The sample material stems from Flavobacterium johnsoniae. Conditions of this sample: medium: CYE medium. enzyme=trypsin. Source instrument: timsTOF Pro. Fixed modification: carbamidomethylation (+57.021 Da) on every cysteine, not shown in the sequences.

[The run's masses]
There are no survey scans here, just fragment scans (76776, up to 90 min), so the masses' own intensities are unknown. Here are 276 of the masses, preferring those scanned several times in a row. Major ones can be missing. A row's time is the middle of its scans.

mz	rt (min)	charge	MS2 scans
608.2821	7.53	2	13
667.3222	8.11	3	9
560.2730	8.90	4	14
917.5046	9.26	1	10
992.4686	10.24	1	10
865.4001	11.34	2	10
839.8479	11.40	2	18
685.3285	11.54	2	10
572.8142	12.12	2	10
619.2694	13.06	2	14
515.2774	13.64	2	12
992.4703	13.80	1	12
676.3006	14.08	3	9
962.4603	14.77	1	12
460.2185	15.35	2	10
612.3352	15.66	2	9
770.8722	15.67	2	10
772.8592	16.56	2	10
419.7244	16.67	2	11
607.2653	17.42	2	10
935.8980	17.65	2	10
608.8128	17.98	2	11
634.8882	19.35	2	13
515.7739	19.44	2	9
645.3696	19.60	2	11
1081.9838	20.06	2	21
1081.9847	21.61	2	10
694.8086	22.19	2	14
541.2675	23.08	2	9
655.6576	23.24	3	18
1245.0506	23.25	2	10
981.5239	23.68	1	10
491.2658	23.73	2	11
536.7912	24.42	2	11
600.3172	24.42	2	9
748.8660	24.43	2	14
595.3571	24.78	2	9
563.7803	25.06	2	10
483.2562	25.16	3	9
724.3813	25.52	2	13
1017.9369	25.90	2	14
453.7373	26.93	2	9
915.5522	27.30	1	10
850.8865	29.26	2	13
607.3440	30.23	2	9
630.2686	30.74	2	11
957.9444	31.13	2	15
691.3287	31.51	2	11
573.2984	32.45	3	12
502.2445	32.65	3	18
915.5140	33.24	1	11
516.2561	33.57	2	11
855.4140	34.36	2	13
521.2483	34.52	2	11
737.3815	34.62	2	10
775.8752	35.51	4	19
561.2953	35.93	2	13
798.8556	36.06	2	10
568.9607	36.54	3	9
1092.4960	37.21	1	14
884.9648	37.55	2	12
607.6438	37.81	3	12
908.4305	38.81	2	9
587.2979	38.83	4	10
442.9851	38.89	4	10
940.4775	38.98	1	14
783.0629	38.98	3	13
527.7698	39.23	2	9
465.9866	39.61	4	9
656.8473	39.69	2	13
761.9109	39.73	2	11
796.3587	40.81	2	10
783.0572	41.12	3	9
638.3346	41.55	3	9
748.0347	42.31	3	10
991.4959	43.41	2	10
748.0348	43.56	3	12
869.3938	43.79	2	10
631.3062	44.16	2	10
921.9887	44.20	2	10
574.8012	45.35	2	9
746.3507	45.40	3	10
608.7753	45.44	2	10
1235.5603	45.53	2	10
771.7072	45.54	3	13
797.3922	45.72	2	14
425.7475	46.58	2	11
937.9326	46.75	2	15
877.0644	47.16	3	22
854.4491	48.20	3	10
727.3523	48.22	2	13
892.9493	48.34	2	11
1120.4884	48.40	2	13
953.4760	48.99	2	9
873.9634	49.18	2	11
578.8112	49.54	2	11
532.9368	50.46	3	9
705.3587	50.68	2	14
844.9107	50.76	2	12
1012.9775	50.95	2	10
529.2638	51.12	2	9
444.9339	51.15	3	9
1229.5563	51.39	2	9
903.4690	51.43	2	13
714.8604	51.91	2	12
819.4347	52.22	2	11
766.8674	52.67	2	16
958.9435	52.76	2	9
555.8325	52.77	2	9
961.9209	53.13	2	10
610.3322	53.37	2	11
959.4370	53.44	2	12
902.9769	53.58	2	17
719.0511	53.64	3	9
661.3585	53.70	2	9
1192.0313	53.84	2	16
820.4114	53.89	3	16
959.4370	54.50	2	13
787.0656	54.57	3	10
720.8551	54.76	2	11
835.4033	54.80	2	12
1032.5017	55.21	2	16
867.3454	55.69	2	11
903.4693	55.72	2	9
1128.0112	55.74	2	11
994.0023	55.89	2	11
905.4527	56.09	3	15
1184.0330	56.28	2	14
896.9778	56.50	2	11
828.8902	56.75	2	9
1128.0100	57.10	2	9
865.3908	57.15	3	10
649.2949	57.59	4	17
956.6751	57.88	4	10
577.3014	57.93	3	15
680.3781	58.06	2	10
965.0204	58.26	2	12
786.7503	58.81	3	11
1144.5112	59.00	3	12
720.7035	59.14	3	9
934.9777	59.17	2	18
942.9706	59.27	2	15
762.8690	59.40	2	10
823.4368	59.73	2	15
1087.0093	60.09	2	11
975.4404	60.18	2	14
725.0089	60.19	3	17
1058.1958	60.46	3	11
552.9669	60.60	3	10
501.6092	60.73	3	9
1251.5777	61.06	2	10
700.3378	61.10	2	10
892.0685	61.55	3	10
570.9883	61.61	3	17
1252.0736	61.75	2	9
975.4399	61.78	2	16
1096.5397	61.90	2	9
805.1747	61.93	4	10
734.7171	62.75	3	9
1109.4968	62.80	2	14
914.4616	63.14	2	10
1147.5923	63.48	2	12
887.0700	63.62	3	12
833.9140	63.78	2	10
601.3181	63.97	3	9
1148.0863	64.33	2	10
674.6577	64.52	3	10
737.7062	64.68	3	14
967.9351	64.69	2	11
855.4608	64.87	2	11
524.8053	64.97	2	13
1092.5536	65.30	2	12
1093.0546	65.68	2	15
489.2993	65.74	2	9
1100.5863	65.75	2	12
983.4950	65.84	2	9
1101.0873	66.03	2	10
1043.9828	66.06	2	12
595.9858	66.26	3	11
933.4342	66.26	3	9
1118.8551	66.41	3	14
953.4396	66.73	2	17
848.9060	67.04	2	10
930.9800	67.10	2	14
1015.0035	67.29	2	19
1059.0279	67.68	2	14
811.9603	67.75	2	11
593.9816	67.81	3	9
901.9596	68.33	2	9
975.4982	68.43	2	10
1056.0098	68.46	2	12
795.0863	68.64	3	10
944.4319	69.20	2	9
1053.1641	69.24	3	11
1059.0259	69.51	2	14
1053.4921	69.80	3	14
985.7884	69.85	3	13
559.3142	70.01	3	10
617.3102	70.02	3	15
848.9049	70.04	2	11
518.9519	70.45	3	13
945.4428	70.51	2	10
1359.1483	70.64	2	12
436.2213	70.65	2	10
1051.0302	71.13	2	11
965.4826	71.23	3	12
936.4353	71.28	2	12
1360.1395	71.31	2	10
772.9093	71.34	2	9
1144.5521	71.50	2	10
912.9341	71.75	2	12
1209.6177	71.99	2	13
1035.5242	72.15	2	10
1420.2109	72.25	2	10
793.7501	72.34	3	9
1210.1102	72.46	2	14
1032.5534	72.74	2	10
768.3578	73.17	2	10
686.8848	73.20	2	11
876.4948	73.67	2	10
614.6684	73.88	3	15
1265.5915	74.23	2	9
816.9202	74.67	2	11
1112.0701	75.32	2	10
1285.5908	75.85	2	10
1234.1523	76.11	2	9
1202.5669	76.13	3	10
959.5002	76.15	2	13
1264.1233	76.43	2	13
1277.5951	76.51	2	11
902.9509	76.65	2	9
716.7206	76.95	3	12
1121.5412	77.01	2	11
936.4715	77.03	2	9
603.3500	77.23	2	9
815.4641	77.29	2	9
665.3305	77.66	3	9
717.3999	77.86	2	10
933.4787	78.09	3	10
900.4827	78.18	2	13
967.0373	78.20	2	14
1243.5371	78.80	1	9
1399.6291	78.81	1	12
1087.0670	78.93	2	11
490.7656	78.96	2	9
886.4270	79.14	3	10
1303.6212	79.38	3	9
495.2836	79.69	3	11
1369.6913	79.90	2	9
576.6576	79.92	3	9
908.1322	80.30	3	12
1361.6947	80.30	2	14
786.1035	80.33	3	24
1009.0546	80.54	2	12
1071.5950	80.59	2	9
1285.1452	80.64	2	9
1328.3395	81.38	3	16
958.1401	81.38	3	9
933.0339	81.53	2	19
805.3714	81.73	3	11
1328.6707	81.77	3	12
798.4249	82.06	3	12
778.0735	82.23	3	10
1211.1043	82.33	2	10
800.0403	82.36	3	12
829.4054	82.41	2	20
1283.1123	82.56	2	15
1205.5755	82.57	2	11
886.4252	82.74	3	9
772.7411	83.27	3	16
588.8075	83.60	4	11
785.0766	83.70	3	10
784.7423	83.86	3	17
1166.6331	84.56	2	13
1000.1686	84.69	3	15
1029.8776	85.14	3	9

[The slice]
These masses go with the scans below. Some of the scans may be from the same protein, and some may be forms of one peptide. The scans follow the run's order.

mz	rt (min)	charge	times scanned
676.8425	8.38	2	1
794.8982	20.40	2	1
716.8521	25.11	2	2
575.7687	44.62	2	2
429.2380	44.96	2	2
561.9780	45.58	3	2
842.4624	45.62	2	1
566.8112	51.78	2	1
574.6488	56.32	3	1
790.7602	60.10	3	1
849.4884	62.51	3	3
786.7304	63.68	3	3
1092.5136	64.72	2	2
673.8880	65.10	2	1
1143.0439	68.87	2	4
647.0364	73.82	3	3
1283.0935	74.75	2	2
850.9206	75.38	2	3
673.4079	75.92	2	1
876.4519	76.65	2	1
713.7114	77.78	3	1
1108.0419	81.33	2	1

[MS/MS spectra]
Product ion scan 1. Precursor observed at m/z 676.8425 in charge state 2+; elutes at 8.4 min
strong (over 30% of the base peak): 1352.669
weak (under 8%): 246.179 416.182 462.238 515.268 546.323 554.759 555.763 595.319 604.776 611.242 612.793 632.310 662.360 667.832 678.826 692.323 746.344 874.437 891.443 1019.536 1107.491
Annotation:
- 462.238: y3
- 667.832: precursor-H2O++
- 891.443: b8
- 1352.669: precursor
Rank 1: VLDASYIEEWK
Match confidence: possible, 60%

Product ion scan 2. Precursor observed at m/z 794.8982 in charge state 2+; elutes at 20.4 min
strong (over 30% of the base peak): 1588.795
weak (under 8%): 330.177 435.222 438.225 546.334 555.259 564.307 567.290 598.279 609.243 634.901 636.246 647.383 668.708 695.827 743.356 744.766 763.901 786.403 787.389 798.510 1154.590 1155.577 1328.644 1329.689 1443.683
Annotation:
- 330.177: y3-H2O
- 435.222: y4
- 546.334: b4
- 598.279: y5
- 647.383: b5
- 1154.590: b9
- 1328.644: b11
- 1588.795: precursor
Rank 1: RIIYTTNEYSSNK
Match confidence: probable, 90%

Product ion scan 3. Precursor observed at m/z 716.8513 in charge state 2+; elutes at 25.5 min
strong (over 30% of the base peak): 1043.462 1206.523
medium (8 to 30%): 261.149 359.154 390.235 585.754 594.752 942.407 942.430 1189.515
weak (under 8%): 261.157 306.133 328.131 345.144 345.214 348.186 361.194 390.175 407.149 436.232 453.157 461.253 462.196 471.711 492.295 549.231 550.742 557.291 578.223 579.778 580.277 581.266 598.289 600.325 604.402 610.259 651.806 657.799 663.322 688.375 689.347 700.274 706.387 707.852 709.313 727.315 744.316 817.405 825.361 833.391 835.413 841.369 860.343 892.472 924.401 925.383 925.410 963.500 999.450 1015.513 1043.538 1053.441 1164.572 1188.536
Annotation:
- 261.157: y2
- 348.186: y3
- 390.235: b3
- 471.711: y8++
- 580.277: y5-H2O
- 581.266: y5-NH3
- 594.752: y10-H2O++
- 598.289: y5
- 651.806: y11-NH3++
- 688.375: b6-H2O
- 689.347: b6-NH3
- 706.387: b6
- 707.852: precursor-H2O++
- 709.313: y6-H2O
- 727.315: y6
- 817.405: b7-H2O
- 835.413: b7
- 841.369: y7
- 924.401: y8-H2O
- 925.383: y8-NH3
- 942.407: y8
- 1043.462: y9
- 1188.536: y10-H2O
- 1189.515: y10-NH3
- 1206.523: y10
Rank 1: IIYTTNEYSSNK
Match confidence: confident, 99%

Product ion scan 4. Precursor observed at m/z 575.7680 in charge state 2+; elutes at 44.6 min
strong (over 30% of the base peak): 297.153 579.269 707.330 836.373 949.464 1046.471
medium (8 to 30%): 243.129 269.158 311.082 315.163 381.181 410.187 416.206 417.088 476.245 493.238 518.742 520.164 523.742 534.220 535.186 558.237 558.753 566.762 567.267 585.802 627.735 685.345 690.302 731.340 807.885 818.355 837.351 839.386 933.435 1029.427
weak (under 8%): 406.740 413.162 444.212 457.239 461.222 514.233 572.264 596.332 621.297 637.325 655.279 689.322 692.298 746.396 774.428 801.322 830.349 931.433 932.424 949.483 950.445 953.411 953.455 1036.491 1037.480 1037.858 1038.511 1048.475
Annotation:
- 297.153: b3-H2O
- 315.163: b3
- 444.212: b4
- 518.742: y8++
- 566.762: precursor-H2O++
- 567.267: precursor-H2O++ M+1
- 572.264: b5
- 579.269: y4
- 689.322: y5-H2O
- 690.302: y5-NH3
- 707.330: y5
- 818.355: y6-H2O
- 836.373: y6
- 931.433: y7-H2O
- 932.424: y7-NH3
- 949.464: y7
- 1036.491: y8
Rank 1: NSLEQSMWR
Match confidence: confident, 99%

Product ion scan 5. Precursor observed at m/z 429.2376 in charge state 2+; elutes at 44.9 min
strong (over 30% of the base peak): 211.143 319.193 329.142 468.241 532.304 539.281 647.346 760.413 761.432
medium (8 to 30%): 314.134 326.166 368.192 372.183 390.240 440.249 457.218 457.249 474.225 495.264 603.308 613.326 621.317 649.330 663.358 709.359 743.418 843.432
Annotation:
- 211.143: b2
- 319.193: y3
- 326.166: b3
- 329.142: internal DAAA
- 390.240: y4
- 440.249: a5
- 468.241: b5
- 532.304: y6
- 539.281: b6
- 647.346: y7
- 760.413: y8
Rank 1: PLDAAAATK
Match confidence: probable, 95%

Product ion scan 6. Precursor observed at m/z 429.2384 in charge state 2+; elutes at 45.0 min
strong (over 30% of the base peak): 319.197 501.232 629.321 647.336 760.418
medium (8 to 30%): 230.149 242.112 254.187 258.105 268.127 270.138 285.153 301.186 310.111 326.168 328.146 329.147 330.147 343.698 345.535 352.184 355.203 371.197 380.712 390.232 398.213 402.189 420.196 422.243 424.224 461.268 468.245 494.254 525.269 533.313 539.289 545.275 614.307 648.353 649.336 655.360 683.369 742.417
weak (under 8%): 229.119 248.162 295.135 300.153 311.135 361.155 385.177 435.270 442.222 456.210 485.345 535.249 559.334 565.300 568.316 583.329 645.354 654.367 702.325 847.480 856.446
Same precursor as scan 5 and at about the same time. Shared peaks include that scan's b3, b5, b6, y3, y4, y7 and y8.
Annotation:
- 229.119: internal LD
- 230.149: y2-H2O
- 248.162: y2
- 285.153: internal AAAA
- 300.153: internal LDA
- 301.186: y3-H2O
- 319.197: y3
- 326.168: b3
- 329.147: internal DAAA
- 380.712: y8++
- 390.232: y4
- 461.268: y5
- 468.245: b5
- 539.289: b6
- 629.321: y7-H2O
- 647.336: y7
- 742.417: y8-H2O
- 760.418: y8
Rank 1: PLDAAAATK
Match confidence: confident, 99%

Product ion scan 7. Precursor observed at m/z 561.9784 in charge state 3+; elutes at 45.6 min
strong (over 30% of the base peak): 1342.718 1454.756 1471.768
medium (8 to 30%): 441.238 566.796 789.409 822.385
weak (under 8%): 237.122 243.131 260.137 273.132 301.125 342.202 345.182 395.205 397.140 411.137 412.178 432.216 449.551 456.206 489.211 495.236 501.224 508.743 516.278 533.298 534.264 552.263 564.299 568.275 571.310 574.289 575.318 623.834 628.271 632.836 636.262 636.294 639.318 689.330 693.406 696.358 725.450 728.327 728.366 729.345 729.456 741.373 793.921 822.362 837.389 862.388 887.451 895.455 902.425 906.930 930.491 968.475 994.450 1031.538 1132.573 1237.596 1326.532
Annotation:
- 342.202: b3
- 395.205: y7++
- 516.278: y9++
- 566.796: y10++
- 632.836: b11-NH3++
- 789.409: y7
- 1031.538: y9
- 1132.573: y10
- 1342.718: y12
- 1471.768: y13
Rank 1: VIEPITEIKEENAAK
Match confidence: possible, 60%

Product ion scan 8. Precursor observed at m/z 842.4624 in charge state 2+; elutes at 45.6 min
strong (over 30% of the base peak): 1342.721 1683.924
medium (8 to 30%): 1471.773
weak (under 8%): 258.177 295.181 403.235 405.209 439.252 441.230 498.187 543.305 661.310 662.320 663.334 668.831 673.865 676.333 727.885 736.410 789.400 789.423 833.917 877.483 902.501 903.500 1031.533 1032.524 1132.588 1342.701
Annotation:
- 403.235: y4
- 439.252: b4
- 661.310: y6
- 727.885: y13-NH3++
- 789.400: y7
- 902.501: y8
- 903.500: y8 M+1
- 1031.533: y9
- 1132.588: y10
- 1342.721: y12
- 1471.773: y13
- 1683.924: precursor
Rank 1: VIEPITEIKEENAAK
Match confidence: confident, 99%

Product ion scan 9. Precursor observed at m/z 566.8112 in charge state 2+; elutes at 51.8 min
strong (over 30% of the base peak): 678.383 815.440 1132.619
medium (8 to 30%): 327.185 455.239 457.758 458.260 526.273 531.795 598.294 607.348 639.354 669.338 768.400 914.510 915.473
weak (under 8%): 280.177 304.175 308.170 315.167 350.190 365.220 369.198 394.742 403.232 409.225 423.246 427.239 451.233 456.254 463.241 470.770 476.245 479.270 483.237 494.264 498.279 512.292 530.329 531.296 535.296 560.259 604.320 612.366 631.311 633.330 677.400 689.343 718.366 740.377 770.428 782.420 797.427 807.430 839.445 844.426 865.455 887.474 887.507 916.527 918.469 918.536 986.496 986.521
Annotation:
- 304.175: y5++
- 308.170: internal VHA
- 365.220: y3
- 451.233: internal HALE
- 455.239: b4
- 457.758: y8++
- 476.245: y4-H2O
- 494.264: y4
- 498.279: a5
- 526.273: b5
- 531.296: y9++
- 607.348: y5
- 639.354: b6
- 678.383: y6
- 768.400: b7
- 797.427: y7-H2O
- 815.440: y7
- 887.474: a8
- 914.510: y8
- 915.473: b8
- 986.521: b9
- 1132.619: precursor
Rank 1: AFVHALEFAK
Match confidence: confident, 99%

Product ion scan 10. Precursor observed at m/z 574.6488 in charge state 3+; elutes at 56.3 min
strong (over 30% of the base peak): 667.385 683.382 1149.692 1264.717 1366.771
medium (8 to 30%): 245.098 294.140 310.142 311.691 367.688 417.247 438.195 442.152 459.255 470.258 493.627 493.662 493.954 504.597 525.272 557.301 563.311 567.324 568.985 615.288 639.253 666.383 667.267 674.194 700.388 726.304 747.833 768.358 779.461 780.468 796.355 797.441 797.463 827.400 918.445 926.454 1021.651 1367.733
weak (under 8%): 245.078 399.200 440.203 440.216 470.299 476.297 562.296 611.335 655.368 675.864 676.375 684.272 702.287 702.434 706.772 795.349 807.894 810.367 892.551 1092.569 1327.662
Annotation:
- 440.216: b4-H2O
- 470.299: internal KLLD
- 666.383: y5
- 683.382: y11++
- 684.272: b6-H2O
- 702.287: b6
- 779.461: y6
- 892.551: y7
- 926.454: b8-NH3
- 1149.692: y9
- 1264.717: y10
Rank 1: ENLTDEKLLDLYKK
Match confidence: confident, 99%

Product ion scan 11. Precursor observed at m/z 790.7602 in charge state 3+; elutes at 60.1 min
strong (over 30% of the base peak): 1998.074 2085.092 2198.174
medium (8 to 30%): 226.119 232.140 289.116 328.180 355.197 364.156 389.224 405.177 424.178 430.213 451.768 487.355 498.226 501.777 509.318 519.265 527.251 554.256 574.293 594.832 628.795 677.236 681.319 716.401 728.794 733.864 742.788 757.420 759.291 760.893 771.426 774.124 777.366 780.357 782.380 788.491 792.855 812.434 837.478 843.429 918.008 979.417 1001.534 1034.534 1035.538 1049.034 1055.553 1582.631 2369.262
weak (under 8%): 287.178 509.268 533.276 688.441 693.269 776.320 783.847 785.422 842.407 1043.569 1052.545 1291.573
Annotation:
- 355.197: b4-H2O
- 451.768: y8++
- 487.355: y4
- 519.265: b9-NH3++
- 527.251: internal ISYY
- 681.319: b6-H2O
- 771.426: y14-NH3++
- 788.491: y7
- 812.434: b7
- 842.407: b15++
- 918.008: y16++
- 1034.534: y18-NH3++
- 1998.074: y17
- 2085.092: y18
- 2198.174: y19
Rank 1: TAISYYLNKGDEINTAEIVKK
Match confidence: probable, 90%

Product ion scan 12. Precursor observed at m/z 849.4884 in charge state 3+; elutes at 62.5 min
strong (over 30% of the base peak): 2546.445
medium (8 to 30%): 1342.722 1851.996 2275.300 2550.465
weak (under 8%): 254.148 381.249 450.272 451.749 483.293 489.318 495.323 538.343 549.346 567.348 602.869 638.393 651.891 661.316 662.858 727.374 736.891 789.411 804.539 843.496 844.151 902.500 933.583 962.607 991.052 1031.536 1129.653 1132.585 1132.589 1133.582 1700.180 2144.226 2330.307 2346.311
Against scan 8, this peptide measures about 862.53 Da heavier. The peaks in common include scan 8's y6, y7, y8, y9, y10 and y12.
Annotation:
- 254.148: b3-H2O
- 381.249: internal PAVI
- 450.272: b5-H2O
- 451.749: y8++
- 538.343: b11++
- 549.346: b6-H2O
- 567.348: b6
- 602.869: b12++
- 661.316: y6
- 662.858: y12-H2O++
- 727.374: y13-H2O++
- 789.411: y7
- 843.496: precursor-H2O+++
- 902.500: y8
- 962.607: b10
- 1031.536: y9
- 1129.653: b21++
- 1132.585: y10
- 1133.582: y10 M+1
- 1342.722: y12
- 1851.996: y17
- 2144.226: b20
- 2275.300: y21
- 2346.311: y22
- 2546.445: precursor
Rank 1: VTAPVVKPAVIEPITEIKEENAAK
Match confidence: confident, 99%

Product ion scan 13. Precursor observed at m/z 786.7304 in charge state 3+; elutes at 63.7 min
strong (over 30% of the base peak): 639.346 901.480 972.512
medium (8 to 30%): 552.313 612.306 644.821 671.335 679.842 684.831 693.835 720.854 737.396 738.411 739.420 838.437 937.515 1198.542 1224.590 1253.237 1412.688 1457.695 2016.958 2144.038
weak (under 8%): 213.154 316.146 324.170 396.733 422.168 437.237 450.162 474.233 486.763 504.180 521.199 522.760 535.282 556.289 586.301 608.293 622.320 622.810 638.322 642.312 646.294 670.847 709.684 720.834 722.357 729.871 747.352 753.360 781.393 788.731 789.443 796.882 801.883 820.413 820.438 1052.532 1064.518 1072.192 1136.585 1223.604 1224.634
Annotation: no assignments
Rank 1: unknown

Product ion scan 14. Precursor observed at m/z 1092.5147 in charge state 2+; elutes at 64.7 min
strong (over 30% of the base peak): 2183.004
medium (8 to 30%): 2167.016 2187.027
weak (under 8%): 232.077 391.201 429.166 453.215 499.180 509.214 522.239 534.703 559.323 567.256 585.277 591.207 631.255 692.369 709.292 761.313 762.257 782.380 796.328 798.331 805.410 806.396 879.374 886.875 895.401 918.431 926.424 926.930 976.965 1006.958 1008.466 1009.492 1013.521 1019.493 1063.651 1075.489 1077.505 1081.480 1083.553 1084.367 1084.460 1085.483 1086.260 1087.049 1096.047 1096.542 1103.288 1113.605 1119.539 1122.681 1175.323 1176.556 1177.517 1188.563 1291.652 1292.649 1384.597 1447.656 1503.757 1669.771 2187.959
Annotation: no assignments
Rank 1: unassigned

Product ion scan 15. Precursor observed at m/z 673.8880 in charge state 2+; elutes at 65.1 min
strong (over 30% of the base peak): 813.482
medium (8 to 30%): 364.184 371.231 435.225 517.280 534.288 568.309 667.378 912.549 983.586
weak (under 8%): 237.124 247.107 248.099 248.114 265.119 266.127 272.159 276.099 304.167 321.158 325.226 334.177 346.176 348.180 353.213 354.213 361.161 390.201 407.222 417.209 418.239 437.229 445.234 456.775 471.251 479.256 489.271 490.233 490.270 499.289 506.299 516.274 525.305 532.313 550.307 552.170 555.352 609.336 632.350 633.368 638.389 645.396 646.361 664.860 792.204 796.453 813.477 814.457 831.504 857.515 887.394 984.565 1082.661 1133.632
Annotation:
- 237.124: a2
- 247.107: b2-H2O
- 265.119: b2
- 272.159: internal TVA
- 346.176: b3-H2O
- 364.184: b3
- 371.231: internal TVAV
- 417.209: b4-H2O
- 435.225: b4
- 456.775: y9++
- 506.299: a5
- 516.274: b5-H2O
- 532.313: y5
- 534.288: b5
- 568.309: internal PALTNA
- 645.396: y6
- 796.453: y8-NH3
- 813.482: y8
- 912.549: y9
- 983.586: y10
- 1082.661: y11
Rank 1: YTVAVPALTNAVK
Match confidence: confident, 99%

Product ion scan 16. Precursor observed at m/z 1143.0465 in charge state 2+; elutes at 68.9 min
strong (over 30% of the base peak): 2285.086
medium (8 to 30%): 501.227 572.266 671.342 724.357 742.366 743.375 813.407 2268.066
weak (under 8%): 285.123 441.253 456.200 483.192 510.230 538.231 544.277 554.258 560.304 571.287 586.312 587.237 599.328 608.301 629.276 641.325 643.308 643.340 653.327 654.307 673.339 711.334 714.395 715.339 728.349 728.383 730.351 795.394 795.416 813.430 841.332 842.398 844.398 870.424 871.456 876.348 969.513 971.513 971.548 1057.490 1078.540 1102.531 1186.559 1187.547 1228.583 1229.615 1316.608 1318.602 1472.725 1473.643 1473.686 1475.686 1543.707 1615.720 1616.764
Annotation:
- 441.253: y3
- 501.227: b5
- 554.258: b6-H2O
- 572.266: b6
- 599.328: y5
- 643.340: a7
- 653.327: b7-H2O
- 654.307: b7-NH3
- 671.342: b7
- 724.357: b8-H2O
- 742.366: b8
- 795.394: b9-H2O
- 813.407: b9
- 842.398: y7
- 870.424: b10
- 969.513: b11
- 1057.490: y9
- 1228.583: b13
- 1316.608: y11
- 1543.707: y14
- 2285.086: precursor
Rank 1: TQAEAAVAAGVMQTNDQSAFFK
Match confidence: confident, 99%

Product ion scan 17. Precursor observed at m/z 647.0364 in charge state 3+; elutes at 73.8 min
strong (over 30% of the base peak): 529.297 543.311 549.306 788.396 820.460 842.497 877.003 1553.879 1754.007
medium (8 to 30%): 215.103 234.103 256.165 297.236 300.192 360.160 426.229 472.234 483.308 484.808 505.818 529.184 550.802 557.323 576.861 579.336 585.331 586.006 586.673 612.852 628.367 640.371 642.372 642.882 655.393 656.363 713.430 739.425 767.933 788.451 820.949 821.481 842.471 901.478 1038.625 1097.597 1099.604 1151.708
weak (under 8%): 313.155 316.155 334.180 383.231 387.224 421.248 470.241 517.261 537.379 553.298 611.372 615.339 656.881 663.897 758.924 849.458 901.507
Annotation:
- 215.103: internal VD
- 300.192: b3
- 316.155: y3-NH3
- 387.224: b4
- 470.241: internal PVLC
- 529.297: y5
- 549.306: y10++
- 615.339: b6
- 628.367: y6
- 656.363: b12++
- 767.933: y14-H2O++
- 788.396: y7
- 820.460: y15++
- 842.497: b8
- 877.003: y16++
- 901.478: y8
- 1038.625: b10
- 1097.597: y10
- 1151.708: b11
Rank 1: SVISEVKVPVLCVPVDAK
Match confidence: confident, 99%

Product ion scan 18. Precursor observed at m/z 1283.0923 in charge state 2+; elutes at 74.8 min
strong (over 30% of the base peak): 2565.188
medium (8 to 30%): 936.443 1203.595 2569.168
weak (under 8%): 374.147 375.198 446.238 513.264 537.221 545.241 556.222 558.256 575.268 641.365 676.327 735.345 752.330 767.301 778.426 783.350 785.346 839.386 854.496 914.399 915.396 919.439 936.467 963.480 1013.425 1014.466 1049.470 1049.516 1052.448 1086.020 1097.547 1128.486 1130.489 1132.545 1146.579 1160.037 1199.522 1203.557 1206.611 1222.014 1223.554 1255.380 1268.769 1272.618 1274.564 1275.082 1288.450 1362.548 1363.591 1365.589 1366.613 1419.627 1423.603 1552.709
Annotation:
- 374.147: internal NQM
- 375.198: y4
- 446.238: y5
- 556.222: internal FMYN
- 558.256: y6-NH3
- 575.268: y6
- 676.327: y7
- 783.350: b6
- 839.386: y8
- 914.399: b7
- 936.443: y9
- 1049.516: y10
- 1128.486: b9
- 1146.579: y11
- 1160.037: y21++
- 1199.522: b10
- 1203.595: y12
- 1274.564: precursor-NH3++
- 1419.627: b12
- 1552.709: y15
- 2565.188: precursor
Rank 1: VFMYNQMVDAYGPIPYTEAGNGK
Match confidence: confident, 99%

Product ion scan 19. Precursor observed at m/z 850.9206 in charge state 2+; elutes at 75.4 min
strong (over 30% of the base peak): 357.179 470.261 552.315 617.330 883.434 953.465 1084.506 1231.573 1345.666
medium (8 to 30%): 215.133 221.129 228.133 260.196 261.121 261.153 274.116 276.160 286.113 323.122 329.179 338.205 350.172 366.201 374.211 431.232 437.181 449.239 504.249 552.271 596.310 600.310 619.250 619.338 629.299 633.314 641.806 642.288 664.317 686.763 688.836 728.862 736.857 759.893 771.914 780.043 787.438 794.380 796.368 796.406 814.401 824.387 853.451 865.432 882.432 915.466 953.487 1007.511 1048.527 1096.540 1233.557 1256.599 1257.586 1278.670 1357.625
Annotation:
- 228.133: b2
- 329.179: a3
- 357.179: b3
- 470.261: b4
- 552.315: y4
- 600.310: b5-NH3
- 617.330: b5
- 664.317: y11-NH3++
- 882.432: y7
- 953.465: y8
- 1084.506: y9
- 1231.573: y10
Rank 1: NIEIFMASENYLTR
Match confidence: confident, 99%

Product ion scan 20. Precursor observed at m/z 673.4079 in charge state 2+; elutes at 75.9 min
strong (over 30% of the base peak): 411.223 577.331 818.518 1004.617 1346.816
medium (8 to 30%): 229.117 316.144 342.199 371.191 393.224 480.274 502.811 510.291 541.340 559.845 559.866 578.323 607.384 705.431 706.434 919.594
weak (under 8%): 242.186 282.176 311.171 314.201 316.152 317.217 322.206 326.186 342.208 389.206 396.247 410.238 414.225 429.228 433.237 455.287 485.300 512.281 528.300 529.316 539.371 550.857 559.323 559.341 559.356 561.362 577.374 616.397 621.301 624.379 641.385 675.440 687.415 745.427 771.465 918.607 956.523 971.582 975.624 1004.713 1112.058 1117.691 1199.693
Annotation:
- 229.117: b2
- 242.186: y2-H2O
- 314.201: a3
- 317.217: y3
- 342.199: b3
- 411.223: b4-H2O
- 429.228: b4
- 480.274: y4
- 502.811: y9++
- 510.291: b5-H2O
- 528.300: b5
- 559.356: y10++
- 577.331: y5
- 607.384: y11-NH3++
- 641.385: b6
- 705.431: y6
- 818.518: y7
- 1004.617: y9
- 1117.691: y10
- 1199.693: b11
Rank 1: DLLSVLKPYGIK
Match confidence: confident, 99%

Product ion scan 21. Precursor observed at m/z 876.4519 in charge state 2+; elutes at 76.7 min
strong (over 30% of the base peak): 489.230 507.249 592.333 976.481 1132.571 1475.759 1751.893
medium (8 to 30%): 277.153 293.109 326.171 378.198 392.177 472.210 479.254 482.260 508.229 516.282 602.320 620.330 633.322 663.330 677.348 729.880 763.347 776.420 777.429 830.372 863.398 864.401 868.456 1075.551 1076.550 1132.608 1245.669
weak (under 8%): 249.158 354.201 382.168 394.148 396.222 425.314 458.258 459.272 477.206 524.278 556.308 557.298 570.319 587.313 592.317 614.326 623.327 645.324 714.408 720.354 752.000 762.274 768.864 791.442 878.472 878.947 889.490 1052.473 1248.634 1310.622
Annotation:
- 249.158: a2
- 277.153: b2
- 378.198: b3
- 489.230: b4-H2O
- 507.249: b4
- 592.333: a5
- 602.320: b5-H2O
- 614.326: y11-H2O++
- 620.330: b5
- 623.327: y11++
- 677.348: b6
- 776.420: b7
- 863.398: y7
- 889.490: b8
- 976.481: y8
- 1075.551: y9
- 1132.571: y10
- 1245.669: y11
- 1248.634: b11
- 1475.759: y13
- 1751.893: precursor
Rank 1: YLTEIGVLTEELDEK
Match confidence: confident, 99%

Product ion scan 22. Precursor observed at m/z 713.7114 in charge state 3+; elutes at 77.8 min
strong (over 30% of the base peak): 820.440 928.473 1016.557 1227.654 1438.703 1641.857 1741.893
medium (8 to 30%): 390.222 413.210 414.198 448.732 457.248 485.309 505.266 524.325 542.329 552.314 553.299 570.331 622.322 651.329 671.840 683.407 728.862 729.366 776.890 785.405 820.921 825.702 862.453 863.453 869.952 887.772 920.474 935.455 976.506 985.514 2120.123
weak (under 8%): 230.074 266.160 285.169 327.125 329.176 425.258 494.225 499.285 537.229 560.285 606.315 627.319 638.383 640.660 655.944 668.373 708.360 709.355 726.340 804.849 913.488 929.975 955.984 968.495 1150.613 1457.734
Annotation:
- 266.160: y2-H2O
- 413.210: y3
- 414.198: internal AIND
- 499.285: b5
- 542.329: a6
- 552.314: b6-H2O
- 553.299: b6-NH3
- 560.285: y4
- 570.331: b6
- 668.373: internal PNPVLF
- 671.840: y11++
- 683.407: b7
- 728.862: y12++
- 776.890: y13-NH3++
- 785.405: y13++
- 820.440: y6
- 820.921: y14++
- 862.453: y15-H2O++
- 928.473: y16++
- 976.506: y17-NH3++
- 1016.557: y8
- 1227.654: y10
- 1438.703: y12-H2O
- 1741.893: y15
Rank 1: GLLNTAINDPNPVLFFEHK
Match confidence: confident, 99%

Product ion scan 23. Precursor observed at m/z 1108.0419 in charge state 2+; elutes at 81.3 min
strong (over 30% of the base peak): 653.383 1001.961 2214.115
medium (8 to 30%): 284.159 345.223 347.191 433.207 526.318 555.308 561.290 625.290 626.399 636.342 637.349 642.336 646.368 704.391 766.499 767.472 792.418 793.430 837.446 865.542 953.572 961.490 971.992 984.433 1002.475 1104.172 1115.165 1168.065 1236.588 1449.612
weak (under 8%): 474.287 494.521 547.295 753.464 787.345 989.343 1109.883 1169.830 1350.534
Annotation:
- 347.191: y3
- 625.290: y5
- 653.383: b6
- 865.542: b8
- 1001.961: y17++
- 1350.534: y11
- 1449.612: y12
Rank 1: VLPITEIVSDNDFFDYEAK
Match confidence: probable, 90%

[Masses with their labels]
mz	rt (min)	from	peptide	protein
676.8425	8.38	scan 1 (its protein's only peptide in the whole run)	VLDASYIEEWK (uncertain)	Neurotransmitter-gated ion-channel ligand binding domain-containing protein (A0A1M5UNA1), if the peptide is right (rests on one peptide)
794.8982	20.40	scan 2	RIIYTTNEYSSNK	RagB/SusD domain protein (A5FI96)
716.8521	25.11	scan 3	IIYTTNEYSSNK	RagB/SusD domain protein (A5FI96)
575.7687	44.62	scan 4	NSLEQSMWR	Dehydrogenase, E1 component (A5FG15)
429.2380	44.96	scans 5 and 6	PLDAAAATK	RagB/SusD domain protein (A5FI96)
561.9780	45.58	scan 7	VIEPITEIKEENAAK (uncertain)	Uncharacterized protein (A0A1M5ILU5), if the peptide is right
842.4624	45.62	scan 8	VIEPITEIKEENAAK	Uncharacterized protein (A0A1M5ILU5)
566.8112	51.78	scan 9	AFVHALEFAK	UspA domain protein (A5FGE1)
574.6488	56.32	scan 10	ENLTDEKLLDLYKK	Dehydrogenase, E1 component (A5FG15)
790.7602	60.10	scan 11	TAISYYLNKGDEINTAEIVKK	ddl
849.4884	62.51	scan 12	VTAPVVKPAVIEPITEIKEENAAK	Uncharacterized protein (A0A1M5ILU5)
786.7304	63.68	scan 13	unknown	-
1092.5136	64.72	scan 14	unknown	-
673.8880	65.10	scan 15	YTVAVPALTNAVK	RagB/SusD domain protein (A5FI96)
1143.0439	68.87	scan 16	TQAEAAVAAGVMQTNDQSAFFK	RagB/SusD domain protein (A5FI96)
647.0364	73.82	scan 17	SVISEVKVPVLCVPVDAK	UspA domain protein (A5FGE1)
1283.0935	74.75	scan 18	VFMYNQMVDAYGPIPYTEAGNGK	RagB/SusD domain protein (A5FI96)
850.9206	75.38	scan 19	NIEIFMASENYLTR	RagB/SusD domain protein (A5FI96)
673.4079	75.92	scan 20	DLLSVLKPYGIK	ddl
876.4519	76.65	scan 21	YLTEIGVLTEELDEK	Dehydrogenase, E1 component (A5FG15)
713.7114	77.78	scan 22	GLLNTAINDPNPVLFFEHK	Dehydrogenase, E1 component (A5FG15)
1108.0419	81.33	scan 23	VLPITEIVSDNDFFDYEAK	ddl

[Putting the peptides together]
- Scans 2, 3, 5, 6, 15, 16, 18 and 19: 7 peptides of RagB/SusD domain protein (Fjoh_2044, A5FI96). These scans cover residues 114-126, 143-165, 241-262, 304-312, 352-365 and 495-507 of its 532 residues.
- Scans 4, 10, 21 and 22: 4 peptides of Dehydrogenase, E1 component (Fjoh_2840, A5FG15). These scans cover residues 6-19, 276-290, 349-357 and 491-509 of its 658 residues.
- Scans 8 and 12: 2 peptides of Uncharacterized protein (SAMN05444388_102164, A0A1M5ILU5). These scans cover residues 91-114 of its 206 residues. Scan 7 may belong here too.
- Scans 9 and 17: 2 peptides of UspA domain protein (Fjoh_2708, A5FGE1). These scans cover residues 17-26 and 134-151 of its 277 residues.
- Scans 11, 20 and 23: 3 peptides of D-alanine--D-alanine ligase (ddl, A5FGN3). These scans cover residues 118-150 and 215-233 of its 323 residues.